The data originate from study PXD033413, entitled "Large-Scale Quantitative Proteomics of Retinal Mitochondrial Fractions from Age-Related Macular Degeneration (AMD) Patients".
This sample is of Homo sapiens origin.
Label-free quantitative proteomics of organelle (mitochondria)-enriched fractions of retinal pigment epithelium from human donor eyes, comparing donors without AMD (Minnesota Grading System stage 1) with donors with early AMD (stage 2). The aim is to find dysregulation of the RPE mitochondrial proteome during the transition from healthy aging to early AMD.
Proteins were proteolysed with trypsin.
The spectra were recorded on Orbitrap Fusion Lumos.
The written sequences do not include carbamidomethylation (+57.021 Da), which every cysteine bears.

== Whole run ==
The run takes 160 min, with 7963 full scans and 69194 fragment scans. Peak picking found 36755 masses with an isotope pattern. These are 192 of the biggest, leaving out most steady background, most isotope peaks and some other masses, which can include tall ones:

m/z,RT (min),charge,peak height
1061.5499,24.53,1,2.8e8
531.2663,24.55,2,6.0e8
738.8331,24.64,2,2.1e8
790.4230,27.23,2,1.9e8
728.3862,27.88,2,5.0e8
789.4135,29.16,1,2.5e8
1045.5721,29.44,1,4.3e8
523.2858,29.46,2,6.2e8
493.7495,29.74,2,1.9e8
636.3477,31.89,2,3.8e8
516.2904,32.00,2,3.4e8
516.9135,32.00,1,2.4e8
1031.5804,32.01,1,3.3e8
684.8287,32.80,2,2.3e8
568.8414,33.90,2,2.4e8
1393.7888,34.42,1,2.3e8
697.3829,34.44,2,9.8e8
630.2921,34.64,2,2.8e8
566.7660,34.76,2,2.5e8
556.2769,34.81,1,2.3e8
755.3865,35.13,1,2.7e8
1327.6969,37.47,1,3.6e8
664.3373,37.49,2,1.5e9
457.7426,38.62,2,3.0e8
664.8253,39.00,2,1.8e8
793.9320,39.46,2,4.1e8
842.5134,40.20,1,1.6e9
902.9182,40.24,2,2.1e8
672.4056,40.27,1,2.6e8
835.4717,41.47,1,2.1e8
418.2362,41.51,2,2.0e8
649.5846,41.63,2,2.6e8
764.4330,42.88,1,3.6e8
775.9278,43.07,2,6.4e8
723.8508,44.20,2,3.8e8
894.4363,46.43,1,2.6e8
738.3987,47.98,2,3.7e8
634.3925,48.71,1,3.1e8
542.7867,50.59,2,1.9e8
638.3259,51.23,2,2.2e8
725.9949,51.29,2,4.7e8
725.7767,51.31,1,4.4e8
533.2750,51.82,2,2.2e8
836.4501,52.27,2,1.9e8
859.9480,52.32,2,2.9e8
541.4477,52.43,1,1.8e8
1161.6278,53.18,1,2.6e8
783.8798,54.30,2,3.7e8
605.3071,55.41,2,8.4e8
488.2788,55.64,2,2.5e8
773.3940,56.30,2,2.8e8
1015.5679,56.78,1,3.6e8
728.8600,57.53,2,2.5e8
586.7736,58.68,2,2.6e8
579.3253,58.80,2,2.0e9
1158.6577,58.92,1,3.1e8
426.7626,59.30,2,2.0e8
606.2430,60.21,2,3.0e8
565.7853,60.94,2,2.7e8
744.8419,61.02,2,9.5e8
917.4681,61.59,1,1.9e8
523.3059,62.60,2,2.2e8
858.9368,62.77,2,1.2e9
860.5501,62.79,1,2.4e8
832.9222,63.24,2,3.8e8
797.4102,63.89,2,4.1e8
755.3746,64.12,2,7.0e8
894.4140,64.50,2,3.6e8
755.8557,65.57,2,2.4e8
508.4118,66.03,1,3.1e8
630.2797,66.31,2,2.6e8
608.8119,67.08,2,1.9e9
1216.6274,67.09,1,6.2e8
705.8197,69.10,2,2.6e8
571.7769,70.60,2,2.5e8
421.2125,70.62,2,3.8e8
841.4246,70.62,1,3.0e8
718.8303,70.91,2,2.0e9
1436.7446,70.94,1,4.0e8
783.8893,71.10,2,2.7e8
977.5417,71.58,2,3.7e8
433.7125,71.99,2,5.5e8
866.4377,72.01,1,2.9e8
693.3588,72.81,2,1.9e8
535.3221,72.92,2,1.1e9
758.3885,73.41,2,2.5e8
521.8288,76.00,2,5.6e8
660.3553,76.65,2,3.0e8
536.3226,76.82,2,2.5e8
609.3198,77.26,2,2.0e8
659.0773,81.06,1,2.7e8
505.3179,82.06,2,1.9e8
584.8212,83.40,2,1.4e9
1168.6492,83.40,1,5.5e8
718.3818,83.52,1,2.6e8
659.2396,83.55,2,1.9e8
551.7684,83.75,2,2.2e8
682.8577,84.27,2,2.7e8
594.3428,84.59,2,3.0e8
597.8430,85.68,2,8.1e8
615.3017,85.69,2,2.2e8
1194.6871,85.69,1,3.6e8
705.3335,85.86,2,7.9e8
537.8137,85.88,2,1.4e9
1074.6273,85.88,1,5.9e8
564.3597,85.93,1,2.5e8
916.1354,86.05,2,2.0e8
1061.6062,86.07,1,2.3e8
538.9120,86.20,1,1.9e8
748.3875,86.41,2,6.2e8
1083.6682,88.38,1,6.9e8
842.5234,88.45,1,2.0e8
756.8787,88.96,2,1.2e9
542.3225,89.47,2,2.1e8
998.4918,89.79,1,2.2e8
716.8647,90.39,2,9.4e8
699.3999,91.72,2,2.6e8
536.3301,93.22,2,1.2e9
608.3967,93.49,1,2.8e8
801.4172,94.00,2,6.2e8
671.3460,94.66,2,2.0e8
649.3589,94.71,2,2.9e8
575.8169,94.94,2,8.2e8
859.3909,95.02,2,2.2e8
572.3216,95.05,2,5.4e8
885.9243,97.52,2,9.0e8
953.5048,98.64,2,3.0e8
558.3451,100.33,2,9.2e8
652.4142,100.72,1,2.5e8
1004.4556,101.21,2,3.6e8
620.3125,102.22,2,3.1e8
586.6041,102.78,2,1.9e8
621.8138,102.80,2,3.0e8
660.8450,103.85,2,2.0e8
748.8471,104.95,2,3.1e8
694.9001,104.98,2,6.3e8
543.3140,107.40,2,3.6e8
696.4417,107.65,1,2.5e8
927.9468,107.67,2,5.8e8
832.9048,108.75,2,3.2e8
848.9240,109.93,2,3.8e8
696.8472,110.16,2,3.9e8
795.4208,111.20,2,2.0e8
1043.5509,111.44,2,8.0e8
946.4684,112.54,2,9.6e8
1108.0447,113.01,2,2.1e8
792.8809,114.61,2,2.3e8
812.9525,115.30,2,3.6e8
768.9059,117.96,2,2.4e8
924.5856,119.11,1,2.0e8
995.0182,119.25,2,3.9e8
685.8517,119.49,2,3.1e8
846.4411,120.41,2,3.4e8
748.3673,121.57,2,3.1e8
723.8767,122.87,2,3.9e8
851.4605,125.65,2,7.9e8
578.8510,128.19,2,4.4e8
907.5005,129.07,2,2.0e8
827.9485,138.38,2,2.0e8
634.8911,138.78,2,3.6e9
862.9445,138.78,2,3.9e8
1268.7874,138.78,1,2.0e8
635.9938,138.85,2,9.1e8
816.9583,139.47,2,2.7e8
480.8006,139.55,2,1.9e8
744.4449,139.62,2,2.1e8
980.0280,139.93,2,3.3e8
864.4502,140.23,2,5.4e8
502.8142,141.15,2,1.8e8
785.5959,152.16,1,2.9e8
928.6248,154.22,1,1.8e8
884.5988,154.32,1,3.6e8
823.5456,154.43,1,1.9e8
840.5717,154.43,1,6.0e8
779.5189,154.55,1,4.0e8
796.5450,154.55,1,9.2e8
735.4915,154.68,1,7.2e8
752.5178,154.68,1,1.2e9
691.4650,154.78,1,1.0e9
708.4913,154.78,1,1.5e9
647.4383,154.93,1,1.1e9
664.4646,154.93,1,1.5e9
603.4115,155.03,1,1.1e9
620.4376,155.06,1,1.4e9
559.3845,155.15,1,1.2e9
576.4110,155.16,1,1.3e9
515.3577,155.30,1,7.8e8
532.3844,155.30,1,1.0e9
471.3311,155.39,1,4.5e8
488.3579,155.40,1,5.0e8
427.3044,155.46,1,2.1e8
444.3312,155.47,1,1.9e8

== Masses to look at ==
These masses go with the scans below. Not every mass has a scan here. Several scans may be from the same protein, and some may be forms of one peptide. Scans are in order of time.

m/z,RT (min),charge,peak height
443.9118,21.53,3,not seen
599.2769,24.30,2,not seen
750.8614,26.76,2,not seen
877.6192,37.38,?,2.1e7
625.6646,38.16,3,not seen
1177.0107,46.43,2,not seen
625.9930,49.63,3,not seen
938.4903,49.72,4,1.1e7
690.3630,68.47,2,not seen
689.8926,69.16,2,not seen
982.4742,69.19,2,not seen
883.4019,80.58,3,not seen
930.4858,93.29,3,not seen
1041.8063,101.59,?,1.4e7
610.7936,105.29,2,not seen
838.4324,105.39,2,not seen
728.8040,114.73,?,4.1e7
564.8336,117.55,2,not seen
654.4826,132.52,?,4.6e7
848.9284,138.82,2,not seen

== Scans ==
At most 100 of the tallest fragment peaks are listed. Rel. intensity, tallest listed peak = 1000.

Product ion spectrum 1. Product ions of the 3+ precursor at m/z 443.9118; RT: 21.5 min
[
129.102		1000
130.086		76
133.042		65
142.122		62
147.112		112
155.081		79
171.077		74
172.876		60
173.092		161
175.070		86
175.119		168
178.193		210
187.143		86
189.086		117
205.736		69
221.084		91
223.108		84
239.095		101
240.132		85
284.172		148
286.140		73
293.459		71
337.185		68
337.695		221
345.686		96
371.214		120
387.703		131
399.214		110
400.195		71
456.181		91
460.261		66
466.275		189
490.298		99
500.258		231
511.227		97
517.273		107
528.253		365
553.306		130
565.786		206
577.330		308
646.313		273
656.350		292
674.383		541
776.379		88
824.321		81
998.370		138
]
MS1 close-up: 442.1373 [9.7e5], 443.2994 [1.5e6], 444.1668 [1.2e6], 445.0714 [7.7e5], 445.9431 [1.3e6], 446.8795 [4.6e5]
Putative peptide: RNQEKPSTLTR
Match probability: 0.99
Source protein: Ceramide synthase 6 (CERS6, Q6ZMG9)
Matched peaks:
- 674.383: y6
- 528.253: b4
- 577.330: y5
- 656.350: b5
- 500.258: a4
- 337.695: y6++
- 175.119: y1
- 371.214: a3
- 399.214: b3
- 490.298: y4
- 511.227: b4-NH3
- 286.140: int(PST)

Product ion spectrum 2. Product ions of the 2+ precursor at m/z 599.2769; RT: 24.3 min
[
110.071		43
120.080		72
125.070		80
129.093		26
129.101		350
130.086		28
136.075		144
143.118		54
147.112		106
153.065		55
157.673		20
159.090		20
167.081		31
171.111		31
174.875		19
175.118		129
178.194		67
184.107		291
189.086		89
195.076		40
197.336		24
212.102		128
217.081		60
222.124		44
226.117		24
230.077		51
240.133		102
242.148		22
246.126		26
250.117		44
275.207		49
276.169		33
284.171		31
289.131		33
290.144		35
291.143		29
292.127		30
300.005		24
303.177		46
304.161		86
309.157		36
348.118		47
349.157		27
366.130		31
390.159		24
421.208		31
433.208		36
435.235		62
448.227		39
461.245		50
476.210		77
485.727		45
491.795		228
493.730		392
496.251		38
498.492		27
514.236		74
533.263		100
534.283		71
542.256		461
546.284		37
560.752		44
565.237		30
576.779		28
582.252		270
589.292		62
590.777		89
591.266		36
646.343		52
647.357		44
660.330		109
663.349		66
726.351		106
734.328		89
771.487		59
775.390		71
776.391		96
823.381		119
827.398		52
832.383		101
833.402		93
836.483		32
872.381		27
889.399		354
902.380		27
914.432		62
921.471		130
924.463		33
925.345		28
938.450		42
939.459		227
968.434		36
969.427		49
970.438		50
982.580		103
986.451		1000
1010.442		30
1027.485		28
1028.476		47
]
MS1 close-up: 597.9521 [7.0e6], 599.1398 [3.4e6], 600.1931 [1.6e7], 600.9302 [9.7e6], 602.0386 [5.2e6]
Putative peptide: NPPGGDNLEER
Match probability: 0.99
Source protein: Cell cycle control protein 50A (TMEM30A, Q9NV96)
Matched peaks:
- 986.451: y9
- 542.256: y10++
- 493.730: y9++
- 889.399: y8
- 184.107: a2
- 175.118: y1
- 212.102: b2
- 660.330: y5
- 832.383: y7
- 304.161: y2
- 970.438: y9-NH3 13C
- 969.427: y9-NH3
- 195.076: b2-NH3
- 546.284: y4
- 968.434: y9-H2O
- 309.157: b3
- 433.208: y3
- 292.127: b3-NH3
- 291.143: b3-H2O
- 872.381: y8-NH3
Probably mixed in: DGGFCEVCKK (2+), giving y1 147.112, b3 230.077, y2 275.207, y3 435.235, y5 663.349, y6 823.381

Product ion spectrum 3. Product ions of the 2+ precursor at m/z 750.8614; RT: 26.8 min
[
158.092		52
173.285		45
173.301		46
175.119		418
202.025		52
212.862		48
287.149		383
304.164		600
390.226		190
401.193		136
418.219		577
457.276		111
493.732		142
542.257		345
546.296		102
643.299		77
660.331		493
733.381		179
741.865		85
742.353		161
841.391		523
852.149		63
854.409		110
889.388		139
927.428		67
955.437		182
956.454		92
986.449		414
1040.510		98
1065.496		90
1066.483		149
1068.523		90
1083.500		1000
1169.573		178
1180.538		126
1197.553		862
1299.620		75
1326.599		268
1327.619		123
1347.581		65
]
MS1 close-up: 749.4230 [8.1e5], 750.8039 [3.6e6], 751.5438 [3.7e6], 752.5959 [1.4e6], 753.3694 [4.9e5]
Compared with scan 2, the neutral mass is about 303.17 Da heavier. The peaks in common include scan 2's y1, y2, y4, y5, y8, y9, y9++ and y10++.
Putative peptide: FRNPPGGDNLEER
Match probability: 0.99
Source protein: Cell cycle control protein 50A (TMEM30A, Q9NV96)
Matched peaks:
- 1083.500: y10
- 1197.553: b11
- 304.164: y2
- 418.219: b3
- 841.391: b8
- 660.331: y5
- 175.119: y1
- 986.449: y9
- 287.149: b2-NH3
- 542.257: y10++
- 1326.599: b12
- 390.226: a3
- 955.437: b9
- 1169.573: a11
- 742.353: precursor-NH3++
- 1066.483: y10-NH3
- 493.732: y9++
- 889.388: y8
- 401.193: b3-NH3
- 1180.538: b11-NH3
- 546.296: y4
- 1065.496: y10-H2O
- 1068.523: b10
- 741.865: precursor-H2O++
- 643.299: y5-NH3
- 158.092: y1-NH3

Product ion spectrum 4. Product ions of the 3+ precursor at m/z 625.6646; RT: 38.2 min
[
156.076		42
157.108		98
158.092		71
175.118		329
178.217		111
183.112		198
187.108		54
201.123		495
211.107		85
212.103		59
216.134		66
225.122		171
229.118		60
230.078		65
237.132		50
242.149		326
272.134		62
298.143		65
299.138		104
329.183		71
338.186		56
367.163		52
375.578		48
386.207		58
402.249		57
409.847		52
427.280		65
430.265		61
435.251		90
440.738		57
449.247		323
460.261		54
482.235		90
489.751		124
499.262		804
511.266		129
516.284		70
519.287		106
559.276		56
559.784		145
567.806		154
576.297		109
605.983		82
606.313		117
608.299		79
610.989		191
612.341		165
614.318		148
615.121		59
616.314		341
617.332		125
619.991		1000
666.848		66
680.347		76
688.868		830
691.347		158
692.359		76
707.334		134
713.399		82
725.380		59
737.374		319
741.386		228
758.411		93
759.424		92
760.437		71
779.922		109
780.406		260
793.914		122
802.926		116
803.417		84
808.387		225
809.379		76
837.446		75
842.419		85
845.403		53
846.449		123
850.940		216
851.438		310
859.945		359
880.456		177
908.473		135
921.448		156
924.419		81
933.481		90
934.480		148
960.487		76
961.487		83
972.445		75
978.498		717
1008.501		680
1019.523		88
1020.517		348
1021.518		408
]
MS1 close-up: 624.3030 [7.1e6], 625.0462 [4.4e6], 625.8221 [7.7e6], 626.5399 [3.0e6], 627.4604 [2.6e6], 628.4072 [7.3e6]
Putative peptide: RNLDIERPTYTNLNR
Match probability: 0.99
Source protein: Tubulin alpha-1A chain (TUBA1A, Q71U36) (or a close relative)
Matched peaks:
- 619.991: precursor-NH3+++
- 688.868: y11++
- 499.262: b4
- 978.498: y8
- 201.123: int(LD-CO)
- 859.945: y14++
- 175.118: y1
- 449.247: b7++
- 737.374: b12++
- 851.438: y14-NH3++
- 780.406: y6
- 741.386: b6
- 850.940: b14++
- 880.456: b7-NH3
- 612.341: b5
- 567.806: y9++
- 617.332: y5
- 489.751: y8++
- 793.914: b13++
- 802.926: y13++
- 157.108: y1-H2O
- 482.235: b4-NH3
- 842.419: b14-NH3++
- 961.487: y8-NH3
- 680.347: b11++
- 960.487: y8-H2O
- 329.183: int(TNL)
- 158.092: y1-NH3
- 516.284: y4
- 272.134: y2-NH3
- 229.118: int(LD)
- 402.249: y3
- 440.738: b7-NH3++

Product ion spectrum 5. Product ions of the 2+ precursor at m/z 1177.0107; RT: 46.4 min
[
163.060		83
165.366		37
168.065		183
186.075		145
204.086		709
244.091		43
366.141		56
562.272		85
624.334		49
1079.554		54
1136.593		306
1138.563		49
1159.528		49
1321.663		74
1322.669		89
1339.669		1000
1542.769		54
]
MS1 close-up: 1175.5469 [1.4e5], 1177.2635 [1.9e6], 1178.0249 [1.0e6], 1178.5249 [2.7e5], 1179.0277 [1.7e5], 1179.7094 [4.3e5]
Putative peptide: ENVGIYN(HexNAc2Hex5)LSK
Match probability: 0.90
Source protein: BOS complex subunit NOMO2 (NOMO2, Q5JPE7) (or a close relative)
Matched peaks:
- 1339.669: Y1
- 204.086: HexNAc
- 1136.593: Y0
- 168.065: HexNAc-2H2O
- 186.075: HexNAc-H2O
- 366.141: HexHexNAc
- 1542.769: Y2
- 624.334: y5
- 244.091: b2

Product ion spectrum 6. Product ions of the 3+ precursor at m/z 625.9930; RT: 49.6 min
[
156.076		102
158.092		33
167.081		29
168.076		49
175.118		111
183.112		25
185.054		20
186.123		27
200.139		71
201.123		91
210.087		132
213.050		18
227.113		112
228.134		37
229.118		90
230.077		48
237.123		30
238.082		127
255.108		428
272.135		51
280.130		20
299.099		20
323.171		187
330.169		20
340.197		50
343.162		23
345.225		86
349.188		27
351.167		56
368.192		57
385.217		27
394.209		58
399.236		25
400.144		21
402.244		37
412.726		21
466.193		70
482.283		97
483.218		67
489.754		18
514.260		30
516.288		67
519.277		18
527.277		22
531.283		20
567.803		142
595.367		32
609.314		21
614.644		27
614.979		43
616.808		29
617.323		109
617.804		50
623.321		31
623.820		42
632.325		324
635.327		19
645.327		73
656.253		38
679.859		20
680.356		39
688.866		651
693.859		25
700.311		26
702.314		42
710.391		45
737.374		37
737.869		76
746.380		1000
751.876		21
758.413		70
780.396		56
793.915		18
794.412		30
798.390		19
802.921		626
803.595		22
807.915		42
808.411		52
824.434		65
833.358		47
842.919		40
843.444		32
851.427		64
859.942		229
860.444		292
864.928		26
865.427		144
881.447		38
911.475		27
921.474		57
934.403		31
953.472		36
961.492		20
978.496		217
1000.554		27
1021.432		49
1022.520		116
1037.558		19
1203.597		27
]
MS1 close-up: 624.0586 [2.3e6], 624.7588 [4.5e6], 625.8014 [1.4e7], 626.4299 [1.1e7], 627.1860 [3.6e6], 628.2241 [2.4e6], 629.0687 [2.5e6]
Relative to scan 4, the neutral mass is about 0.99 Da heavier. The peaks in common include that scan's y4, y6, y8, y8++, y9++, y11++, y13++ and y14++. Shifted by that mass, divided by the ion's charge: that scan's b12++ to 737.869, b13++ to 794.412, b14++ to 851.427.
Putative peptide: R(cit)NLDIERPTYTNLNR
Match probability: 0.75
Also possible: RN(deam)LDIERPTYTNLNR (prob. 0.15)
Too few site-determining ions to place the modification firmly.
Source protein: Tubulin alpha-1A chain (TUBA1A, Q71U36) (or a close relative)
Matched peaks for the first candidate:
- 746.380: y12++
- 688.866: y11++
- 802.921: y13++
- 255.108: b2-NH3
- 632.325: y10++
- 860.444: y14++ 13C
- 859.942: y14++
- 978.496: y8
- 567.803: y9++
- 175.118: y1
- 201.123: int(LD-CO)
- 229.118: int(LD)
- 737.869: b12++
- 200.139: int(NL-CO)
- 516.288: y4
- 483.218: b4-NH3
- 851.427: b14++
- 368.192: b3-NH3
- 780.396: y6
- 272.135: b2
- 623.820: y10-H2O++ 13C
- 842.919: b14-NH3++
- 680.356: y11-NH3++
- 881.447: y7
- 228.134: int(NL)
- 402.244: y3
- 737.374: y12-H2O++
- 158.092: y1-NH3
- 623.321: y10-H2O++
- 514.260: int(DIER)
- 794.412: b13++
- 385.217: b3
- 399.236: int(IER)
- 343.162: int(NLD)
- 679.859: y11-H2O++
- 489.754: y8++
- 793.915: y13-H2O++

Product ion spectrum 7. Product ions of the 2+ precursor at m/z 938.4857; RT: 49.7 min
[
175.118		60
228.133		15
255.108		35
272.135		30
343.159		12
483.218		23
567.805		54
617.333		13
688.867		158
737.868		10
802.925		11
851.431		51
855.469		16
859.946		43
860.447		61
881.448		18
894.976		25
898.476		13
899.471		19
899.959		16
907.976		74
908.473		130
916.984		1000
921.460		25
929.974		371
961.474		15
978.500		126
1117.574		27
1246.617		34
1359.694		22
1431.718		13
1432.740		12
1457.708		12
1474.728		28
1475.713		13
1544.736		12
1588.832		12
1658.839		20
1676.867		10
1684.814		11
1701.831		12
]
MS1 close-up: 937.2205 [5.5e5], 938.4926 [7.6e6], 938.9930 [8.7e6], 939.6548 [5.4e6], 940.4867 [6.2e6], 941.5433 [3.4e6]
Compared with scan 4, the neutral mass is about 0.98 Da heavier. Recurring here: that scan's y1, y5, y8, y9++, y11++ and y13++. Moved by the same mass, divided by the ion's charge: that scan's b12++ to 737.868, b14++ to 851.431.
Putative peptide: RN(deam)LDIERPTYTNLNR
Match probability: 0.75
Also possible: R(cit)NLDIERPTYTNLNR (prob. 0.10)
Too few site-determining ions to place the modification firmly.
Source protein: Tubulin alpha-1A chain (TUBA1A, Q71U36) (or a close relative)
Matched peaks for the first candidate:
- 929.974: precursor-NH3++
- 688.867: y11++
- 978.500: y8
- 175.118: y1
- 567.805: y9++
- 851.431: b14++
- 255.108: b2-NH3
- 1246.617: y10-NH3
- 272.135: b2
- 1474.728: b12
- 1117.574: y9-NH3
- 483.218: b4-NH3
- 1359.694: y11-NH3
- 881.448: y7
- 228.133: int(NL)
- 961.474: y8-NH3
- 617.333: y5
- 898.476: b7
- 1457.708: b12-NH3
- 802.925: y13++
- 737.868: b12++

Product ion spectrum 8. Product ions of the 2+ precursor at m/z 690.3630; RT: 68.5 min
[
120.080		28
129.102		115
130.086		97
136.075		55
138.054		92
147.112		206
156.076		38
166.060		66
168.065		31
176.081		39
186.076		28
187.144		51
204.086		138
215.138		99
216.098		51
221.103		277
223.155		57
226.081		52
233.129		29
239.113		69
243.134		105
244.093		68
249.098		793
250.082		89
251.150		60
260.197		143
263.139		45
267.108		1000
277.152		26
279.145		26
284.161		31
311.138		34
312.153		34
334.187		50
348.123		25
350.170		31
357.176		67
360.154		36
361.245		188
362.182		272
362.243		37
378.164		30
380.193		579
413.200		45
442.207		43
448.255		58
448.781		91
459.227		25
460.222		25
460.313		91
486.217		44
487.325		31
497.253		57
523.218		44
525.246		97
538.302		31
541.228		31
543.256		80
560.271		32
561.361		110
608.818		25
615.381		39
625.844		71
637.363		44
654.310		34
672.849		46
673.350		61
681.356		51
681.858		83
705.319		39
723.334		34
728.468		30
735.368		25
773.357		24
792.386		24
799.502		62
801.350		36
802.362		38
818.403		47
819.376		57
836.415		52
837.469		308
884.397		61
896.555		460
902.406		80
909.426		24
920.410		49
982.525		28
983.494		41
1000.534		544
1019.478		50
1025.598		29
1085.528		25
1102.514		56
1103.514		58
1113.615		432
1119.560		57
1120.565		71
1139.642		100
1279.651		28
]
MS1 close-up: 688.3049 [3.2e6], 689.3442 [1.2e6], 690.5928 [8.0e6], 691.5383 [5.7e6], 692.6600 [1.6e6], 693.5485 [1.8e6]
Putative peptide: EHLYFETVTIK
Match probability: 0.99
Source protein: BOS complex subunit NOMO2 (NOMO2, Q5JPE7) (or a close relative)
Matched peaks:
- 267.108: b2
- 249.098: b2-H2O
- 380.193: b3
- 1000.534: y8
- 1113.615: y9
- 837.469: y7
- 362.182: b3-H2O
- 147.112: y1
- 361.245: y3
- 260.197: y2
- 129.102: y1-H2O
- 561.361: y5
- 215.138: int(TI)
- 525.246: b4-H2O
- 130.086: y1-NH3
- 460.313: y4
- 681.858: precursor-NH3++
- 543.256: b4
- 902.406: b7-H2O
- 625.844: y10++
- 239.113: a2
- 251.150: int(HL)
- 1103.514: b9-H2O 13C
- 223.155: int(HL-CO)
- 819.376: b6
- 1102.514: b9-H2O
- 136.075: Imm-Y
- 681.356: precursor-H2O++
- 187.144: int(TI-CO)
- 1019.478: b8
- 920.410: b7
- 360.154: int(FET-H2O)
- 801.350: b6-H2O
- 311.138: int(YF)
- 541.228: int(YFET)
- 378.164: int(FET)
- 120.080: Imm-F
- 982.525: y8-H2O
- 277.152: int(LY)

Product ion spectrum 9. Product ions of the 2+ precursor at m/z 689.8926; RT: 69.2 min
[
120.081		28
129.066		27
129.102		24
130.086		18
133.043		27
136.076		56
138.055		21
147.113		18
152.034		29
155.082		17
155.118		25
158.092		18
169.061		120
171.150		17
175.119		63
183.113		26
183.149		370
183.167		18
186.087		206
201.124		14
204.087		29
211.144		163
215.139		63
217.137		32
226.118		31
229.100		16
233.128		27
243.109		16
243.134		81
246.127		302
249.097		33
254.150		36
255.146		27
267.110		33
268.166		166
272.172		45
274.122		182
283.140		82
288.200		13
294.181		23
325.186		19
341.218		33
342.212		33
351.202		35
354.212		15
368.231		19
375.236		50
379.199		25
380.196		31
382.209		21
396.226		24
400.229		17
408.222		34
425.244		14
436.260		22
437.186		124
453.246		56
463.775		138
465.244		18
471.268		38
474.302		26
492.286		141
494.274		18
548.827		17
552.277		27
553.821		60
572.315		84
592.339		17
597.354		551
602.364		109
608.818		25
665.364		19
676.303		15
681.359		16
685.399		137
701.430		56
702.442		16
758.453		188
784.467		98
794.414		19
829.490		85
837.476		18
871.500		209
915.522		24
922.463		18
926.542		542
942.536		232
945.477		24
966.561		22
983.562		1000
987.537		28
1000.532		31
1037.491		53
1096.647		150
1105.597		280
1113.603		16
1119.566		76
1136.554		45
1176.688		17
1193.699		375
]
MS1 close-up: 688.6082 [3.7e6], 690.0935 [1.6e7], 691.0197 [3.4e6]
Putative peptide: GQPLGPAGVQVSLR
Match probability: 0.99
Source protein: BOS complex subunit NOMO2 (NOMO2, Q5JPE7) (or a close relative)
Matched peaks:
- 983.562: y10
- 597.354: y12++
- 926.542: y9
- 1193.699: y12
- 183.149: int(PL-CO)
- 186.087: b2
- 758.453: y7
- 268.166: int(PLG)
- 211.144: int(PL)
- 1096.647: y11
- 492.286: y10++
- 463.775: y9++
- 169.061: b2-NH3
- 602.364: y5
- 829.490: y8
- 283.140: b3
- 175.119: y1
- 453.246: b5
- 701.430: y6
- 375.236: y3
- 226.118: int(QP)
- 129.066: int(AG)
- 255.146: a3
- 474.302: y4
- 183.113: int(SL-H2O)
- 379.199: b4-NH3
- 396.226: b4
- 325.186: int(PAGV)
- 368.231: a4
- 158.092: a2
- 155.082: int(GP)
- 548.827: y11++
- 201.124: int(SL)
- 288.200: y2
Probably mixed in: CLYASVLTAQPR (2+), giving y2 272.172, b2 274.122, y3 400.229, b3 437.186, y4 471.268, y5 572.315, y6 685.399, y7 784.467, y8 871.500, y9 942.536, y10 1105.597

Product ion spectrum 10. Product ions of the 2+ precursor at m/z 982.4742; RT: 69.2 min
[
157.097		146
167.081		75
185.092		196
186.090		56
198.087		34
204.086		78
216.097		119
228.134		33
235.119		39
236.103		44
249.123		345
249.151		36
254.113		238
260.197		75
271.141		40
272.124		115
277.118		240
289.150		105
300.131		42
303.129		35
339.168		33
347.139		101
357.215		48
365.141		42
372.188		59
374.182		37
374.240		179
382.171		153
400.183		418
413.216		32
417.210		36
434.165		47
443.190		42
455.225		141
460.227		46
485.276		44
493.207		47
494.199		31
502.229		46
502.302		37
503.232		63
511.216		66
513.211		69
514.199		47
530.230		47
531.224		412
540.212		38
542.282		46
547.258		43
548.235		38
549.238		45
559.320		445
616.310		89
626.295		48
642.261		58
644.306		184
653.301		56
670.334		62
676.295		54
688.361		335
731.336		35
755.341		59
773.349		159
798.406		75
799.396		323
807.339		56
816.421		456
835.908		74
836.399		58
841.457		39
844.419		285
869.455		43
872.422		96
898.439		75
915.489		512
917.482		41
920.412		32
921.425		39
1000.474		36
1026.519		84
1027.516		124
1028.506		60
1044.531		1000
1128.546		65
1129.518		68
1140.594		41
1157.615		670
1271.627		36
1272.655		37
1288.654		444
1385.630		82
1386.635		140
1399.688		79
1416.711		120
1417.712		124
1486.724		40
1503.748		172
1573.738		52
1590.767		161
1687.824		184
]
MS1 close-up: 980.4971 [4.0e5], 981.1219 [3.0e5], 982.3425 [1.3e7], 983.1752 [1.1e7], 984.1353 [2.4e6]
Putative peptide: FEPSSQMIEVQEGQNLK
Match probability: 0.99
Source protein: BOS complex subunit NOMO2 (NOMO2, Q5JPE7) (or a close relative)
Matched peaks:
- 1044.531: y9
- 1157.615: y10
- 915.489: y8
- 816.421: y7
- 559.320: y5
- 1288.654: y11
- 400.183: int(PSSQ)
- 531.224: int(PSSQM)
- 249.123: a2
- 688.361: y6
- 799.396: y7-NH3
- 844.419: y15++
- 277.118: b2
- 254.113: int(PSS-H2O)
- 185.092: int(PS)
- 644.306: int(PSSQMI)
- 1687.824: y15
- 374.240: y3
- 1503.748: y13
- 1590.767: y14
- 157.097: int(PS-CO)
- 1417.712: y12 13C
- 1416.711: y12
- 216.097: int(SQ)
- 272.124: int(PSS)
- 347.139: int(SQM)
- 1026.519: y9-H2O
- 1399.688: y12-NH3
- 260.197: y2
- 167.081: int(PS-H2O)
- 798.406: y7-H2O
- 835.908: y15-NH3++
- 807.339: b7
- 676.295: b6
- 1573.738: y14-NH3
- 357.215: y3-NH3
- 530.230: b5-H2O
- 485.276: y4-NH3
- 300.131: int(GQN)
- 443.190: b4-H2O
- 1140.594: y10-NH3
- 1486.724: y13-NH3
- 548.235: b5
- 502.302: y4
- 1271.627: y11-NH3
- 303.129: int(SSQ)
- 198.087: int(SQ-H2O)
- 228.134: int(VQ)
- 413.216: int(GQNL)
- 920.412: b8

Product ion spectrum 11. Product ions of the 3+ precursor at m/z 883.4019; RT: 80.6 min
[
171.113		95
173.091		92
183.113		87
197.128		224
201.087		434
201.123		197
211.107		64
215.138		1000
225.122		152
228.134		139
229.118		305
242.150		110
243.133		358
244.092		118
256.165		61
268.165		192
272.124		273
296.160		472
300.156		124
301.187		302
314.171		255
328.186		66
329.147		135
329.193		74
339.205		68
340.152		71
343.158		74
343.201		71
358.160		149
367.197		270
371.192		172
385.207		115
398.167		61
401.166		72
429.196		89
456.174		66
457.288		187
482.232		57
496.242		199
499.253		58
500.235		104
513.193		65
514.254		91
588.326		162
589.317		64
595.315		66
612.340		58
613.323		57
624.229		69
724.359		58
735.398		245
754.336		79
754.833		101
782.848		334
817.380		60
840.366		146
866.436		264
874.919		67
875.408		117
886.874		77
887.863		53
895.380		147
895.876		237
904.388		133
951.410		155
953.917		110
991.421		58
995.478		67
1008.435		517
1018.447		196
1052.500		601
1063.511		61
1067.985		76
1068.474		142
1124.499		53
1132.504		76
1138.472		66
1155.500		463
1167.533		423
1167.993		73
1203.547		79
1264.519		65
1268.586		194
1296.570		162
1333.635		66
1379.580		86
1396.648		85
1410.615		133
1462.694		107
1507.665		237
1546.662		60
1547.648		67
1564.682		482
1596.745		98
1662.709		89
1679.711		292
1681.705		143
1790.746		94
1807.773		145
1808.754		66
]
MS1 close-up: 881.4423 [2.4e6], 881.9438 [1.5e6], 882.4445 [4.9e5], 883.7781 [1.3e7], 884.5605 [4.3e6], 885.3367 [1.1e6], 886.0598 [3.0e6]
Putative peptide: ELAAEVEVQDGPNEDGEMFMRPGK
Match probability: 0.99
Source protein: Cytochrome c1, heme protein, mitochondrial (CYC1, P08574)
Matched peaks:
- 215.138: a2
- 1052.500: y9
- 1564.682: y14
- 296.160: b3-H2O
- 201.087: int(AE)
- 1167.533: y10
- 243.133: b2
- 782.848: y14++
- 229.118: int(EV)
- 301.187: y3
- 1679.711: y15
- 272.124: int(AAE)
- 367.197: b4-H2O
- 866.436: y7
- 314.171: b3
- 735.398: y6
- 1507.665: y13
- 895.876: y16-NH3++
- 496.242: b5-H2O
- 201.123: int(EV-CO)
- 1018.447: y18++
- 457.288: y4
- 371.192: int(AAEV)
- 1296.570: y11
- 588.326: y5
- 225.122: b2-H2O
- 358.160: int(EVE)
- 895.380: y16-H2O++
- 840.366: y15++
- 1807.773: y16
- 228.134: int(VQ)
- 904.388: y16++
- 1410.615: y12
- 300.156: int(AEV)
- 244.092: int(QD)
- 385.207: b4
- 953.917: y17++
- 754.833: y13++ 13C
- 1790.746: y16-NH3
- 173.091: int(AE-CO)
- 514.254: b5
- 429.196: int(AEVE)
- 1203.547: y22++
- 754.336: y13++
- 1132.504: y20++
- 1067.985: y19++
- 343.158: int(VQD)
- 340.152: int(EVE-H2O)
- 995.478: y8
- 1547.648: y14-NH3
- 456.174: int(PNED)
- 328.186: int(VEV)
- 595.315: b6-H2O
- 513.193: int(PNEDG)
- 211.107: int(EV-H2O)
- 256.165: int(LAA)
- 398.167: int(QDGP)
- 1546.662: y14-H2O
- 724.359: b7-H2O
- 613.323: b6
- 1124.499: b11-NH3

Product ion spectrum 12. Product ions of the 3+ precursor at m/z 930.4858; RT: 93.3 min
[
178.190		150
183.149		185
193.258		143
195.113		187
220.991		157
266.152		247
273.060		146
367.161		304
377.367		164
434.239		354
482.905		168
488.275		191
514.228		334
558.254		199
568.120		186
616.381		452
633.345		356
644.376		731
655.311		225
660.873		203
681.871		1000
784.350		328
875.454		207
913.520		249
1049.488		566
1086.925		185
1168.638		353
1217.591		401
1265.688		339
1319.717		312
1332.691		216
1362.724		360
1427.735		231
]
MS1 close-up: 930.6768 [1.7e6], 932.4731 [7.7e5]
Putative peptide: EPPPAYEPPAPAPLPPPSAPSLQPSR(cit)K
Match probability: 0.40
Source protein: Secretory carrier-associated membrane protein 3 (SCAMP3, O14828), if the peptide is right
Matched peaks:
- 681.871: y13++
- 1049.488: b10
- 1217.591: b12
- 1362.724: y13
- 633.345: y12++
- 434.239: int(PPAPA)
- 1168.638: y11
- 1265.688: y12
- 784.350: b7
- 913.520: y8
- 266.152: int(PPA)
- 1427.735: b14
- 655.311: b6
- 558.254: int(PPAYE)
- 488.275: y4
- 195.113: int(PP)

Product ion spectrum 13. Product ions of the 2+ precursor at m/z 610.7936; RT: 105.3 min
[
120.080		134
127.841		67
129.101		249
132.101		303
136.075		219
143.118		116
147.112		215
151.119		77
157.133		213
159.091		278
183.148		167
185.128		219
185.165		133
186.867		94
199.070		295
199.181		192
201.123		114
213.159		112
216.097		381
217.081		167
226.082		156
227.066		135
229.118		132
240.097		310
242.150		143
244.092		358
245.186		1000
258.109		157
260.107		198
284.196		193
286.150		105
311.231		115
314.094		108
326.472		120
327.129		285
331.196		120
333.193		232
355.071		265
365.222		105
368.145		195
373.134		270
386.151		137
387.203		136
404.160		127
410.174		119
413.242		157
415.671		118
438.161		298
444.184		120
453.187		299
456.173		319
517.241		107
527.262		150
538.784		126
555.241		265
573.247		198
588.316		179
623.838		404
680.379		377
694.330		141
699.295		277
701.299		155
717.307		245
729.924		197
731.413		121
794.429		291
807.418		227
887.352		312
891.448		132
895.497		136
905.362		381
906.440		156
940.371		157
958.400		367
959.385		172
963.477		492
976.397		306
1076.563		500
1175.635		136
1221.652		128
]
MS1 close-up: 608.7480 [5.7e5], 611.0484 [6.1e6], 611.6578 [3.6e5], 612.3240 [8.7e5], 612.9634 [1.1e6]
Putative peptide: EQSEVGSMGALL
Match probability: 0.99
Source protein: Protein transport protein Sec61 subunit alpha isoform 1 (SEC61A1, P61619)
Matched peaks:
- 245.186: y2
- 963.477: y10
- 905.362: b9
- 958.400: b10-H2O
- 456.173: b4-H2O
- 887.352: b9-H2O
- 240.097: b2-H2O
- 976.397: b10
- 132.101: y1
- 327.129: b3-H2O
- 699.295: b7-H2O
- 555.241: b5-H2O
- 717.307: b7
- 573.247: b5
- 260.107: int(MGA)
- 959.385: b10-NH3
- 258.109: b2
- 242.150: int(GAL)

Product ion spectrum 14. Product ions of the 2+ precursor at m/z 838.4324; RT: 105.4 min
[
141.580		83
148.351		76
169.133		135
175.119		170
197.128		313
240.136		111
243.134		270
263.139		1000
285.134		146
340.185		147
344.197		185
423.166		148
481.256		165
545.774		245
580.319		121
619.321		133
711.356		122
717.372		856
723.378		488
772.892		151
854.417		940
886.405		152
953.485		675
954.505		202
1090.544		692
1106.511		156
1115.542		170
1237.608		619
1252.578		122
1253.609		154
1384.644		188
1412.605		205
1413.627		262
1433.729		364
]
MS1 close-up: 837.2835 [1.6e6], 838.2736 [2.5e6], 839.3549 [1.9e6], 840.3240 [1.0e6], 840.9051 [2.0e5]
Putative peptide: IEPVFHVMGFSVTGR
Match probability: 0.99
Source protein: BOS complex subunit NOMO2 (NOMO2, Q5JPE7) (or a close relative)
Matched peaks:
- 854.417: y8
- 717.372: y13++
- 1090.544: y10
- 953.485: b8
- 1237.608: y11
- 723.378: b6
- 1433.729: y13
- 197.128: int(PV)
- 243.134: b2
- 545.774: y10++
- 344.197: int(PVF)
- 175.119: y1
- 481.256: int(PVFH)
- 772.892: y14-H2O++
- 423.166: int(MGFS)
- 340.185: b3
- 285.134: int(FH)
- 169.133: int(PV-CO)
- 580.319: int(PVFHV)

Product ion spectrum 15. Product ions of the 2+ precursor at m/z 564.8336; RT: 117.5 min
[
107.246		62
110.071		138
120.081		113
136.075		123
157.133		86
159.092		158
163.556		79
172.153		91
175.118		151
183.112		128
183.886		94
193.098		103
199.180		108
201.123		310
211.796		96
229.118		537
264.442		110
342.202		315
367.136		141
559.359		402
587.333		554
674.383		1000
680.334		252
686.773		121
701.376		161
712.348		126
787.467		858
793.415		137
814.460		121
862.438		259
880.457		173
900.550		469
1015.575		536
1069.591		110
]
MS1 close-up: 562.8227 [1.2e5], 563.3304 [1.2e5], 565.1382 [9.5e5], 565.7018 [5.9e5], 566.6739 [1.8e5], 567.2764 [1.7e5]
Putative peptide: IDILDSALLR
Match probability: 0.99
Source protein: 26S proteasome regulatory subunit 8 (PSMC5, P62195)
Matched peaks:
- 674.383: y6
- 787.467: y7
- 229.118: b2
- 1015.575: y9
- 900.550: y8
- 559.359: y5
- 342.202: b3
- 201.123: a2
- 175.118: y1

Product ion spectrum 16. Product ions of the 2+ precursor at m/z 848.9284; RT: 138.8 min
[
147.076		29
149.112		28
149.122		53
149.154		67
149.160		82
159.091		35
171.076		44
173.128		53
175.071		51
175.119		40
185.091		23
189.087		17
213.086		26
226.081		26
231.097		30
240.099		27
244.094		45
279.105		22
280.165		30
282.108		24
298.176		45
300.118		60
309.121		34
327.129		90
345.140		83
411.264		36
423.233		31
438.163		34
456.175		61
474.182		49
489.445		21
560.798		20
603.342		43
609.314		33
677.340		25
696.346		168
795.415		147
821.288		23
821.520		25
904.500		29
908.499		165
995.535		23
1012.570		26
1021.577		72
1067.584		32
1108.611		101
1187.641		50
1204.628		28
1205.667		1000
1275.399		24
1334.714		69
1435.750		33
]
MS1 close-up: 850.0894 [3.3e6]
Putative peptide: SSSTEPSLLVSWFTR
Match probability: 0.99
Source protein: Connector enhancer of kinase suppressor of ras 3 (CNKSR3, Q6P9H4)
Matched peaks:
- 1205.667: y10
- 696.346: y5
- 908.499: y7
- 795.415: y6
- 1108.611: y9
- 345.140: b4-H2O
- 1021.577: y8
- 1334.714: y11
- 175.071: b2
- 1187.641: y10-H2O
- 474.182: b5-H2O
- 244.094: b3-H2O
- 298.176: int(PSL)
- 171.076: int(ST-H2O)
- 603.342: y10++
- 175.119: y1
- 159.091: Imm-W
- 609.314: y4
- 1435.750: y12
- 423.233: y3
- 231.097: int(TE)
- 280.165: int(PSL-H2O)
- 147.076: a2
- 213.086: int(TE-H2O)
- 185.091: int(PS)
- 189.087: int(ST)

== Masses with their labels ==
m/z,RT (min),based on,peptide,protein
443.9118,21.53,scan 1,RNQEKPSTLTR,CERS6
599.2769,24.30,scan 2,NPPGGDNLEER,TMEM30A
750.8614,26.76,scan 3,FRNPPGGDNLEER,TMEM30A
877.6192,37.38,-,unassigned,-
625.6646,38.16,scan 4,RNLDIERPTYTNLNR,TUBA1A (or a close relative)
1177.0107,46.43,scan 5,ENVGIYN(HexNAc2Hex5)LSK,NOMO2 (or a close relative)
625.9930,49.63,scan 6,R(cit)NLDIERPTYTNLNR (site uncertain),TUBA1A (or a close relative)
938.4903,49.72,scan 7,RN(deam)LDIERPTYTNLNR (site uncertain),TUBA1A (or a close relative)
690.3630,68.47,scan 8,EHLYFETVTIK,NOMO2 (or a close relative)
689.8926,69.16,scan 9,GQPLGPAGVQVSLR,NOMO2 (or a close relative)
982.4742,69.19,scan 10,FEPSSQMIEVQEGQNLK,NOMO2 (or a close relative)
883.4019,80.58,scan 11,ELAAEVEVQDGPNEDGEMFMRPGK,CYC1
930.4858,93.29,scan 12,EPPPAYEPPAPAPLPPPSAPSLQPSR(cit)K (only a guess),"SCAMP3, if the peptide is right"
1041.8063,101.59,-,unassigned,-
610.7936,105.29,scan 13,EQSEVGSMGALL,SEC61A1
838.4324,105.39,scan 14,IEPVFHVMGFSVTGR,NOMO2 (or a close relative)
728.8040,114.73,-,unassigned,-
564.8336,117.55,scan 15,IDILDSALLR,PSMC5
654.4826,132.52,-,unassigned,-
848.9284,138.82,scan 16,SSSTEPSLLVSWFTR,CNKSR3

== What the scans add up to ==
- Scans 2 and 3: 2 peptides of Cell cycle control protein 50A (TMEM30A, Q9NV96). These scans cover residues 214-226 of its 361 residues.
- Scans 5, 8, 9, 10 and 14: 5 peptides of BOS complex subunit NOMO2 (NOMO2, Q5JPE7). These scans cover residues 139-152, 320-334, 382-392, 612-621 and 935-951 of its 1267 residues. Each could also come from a close relative.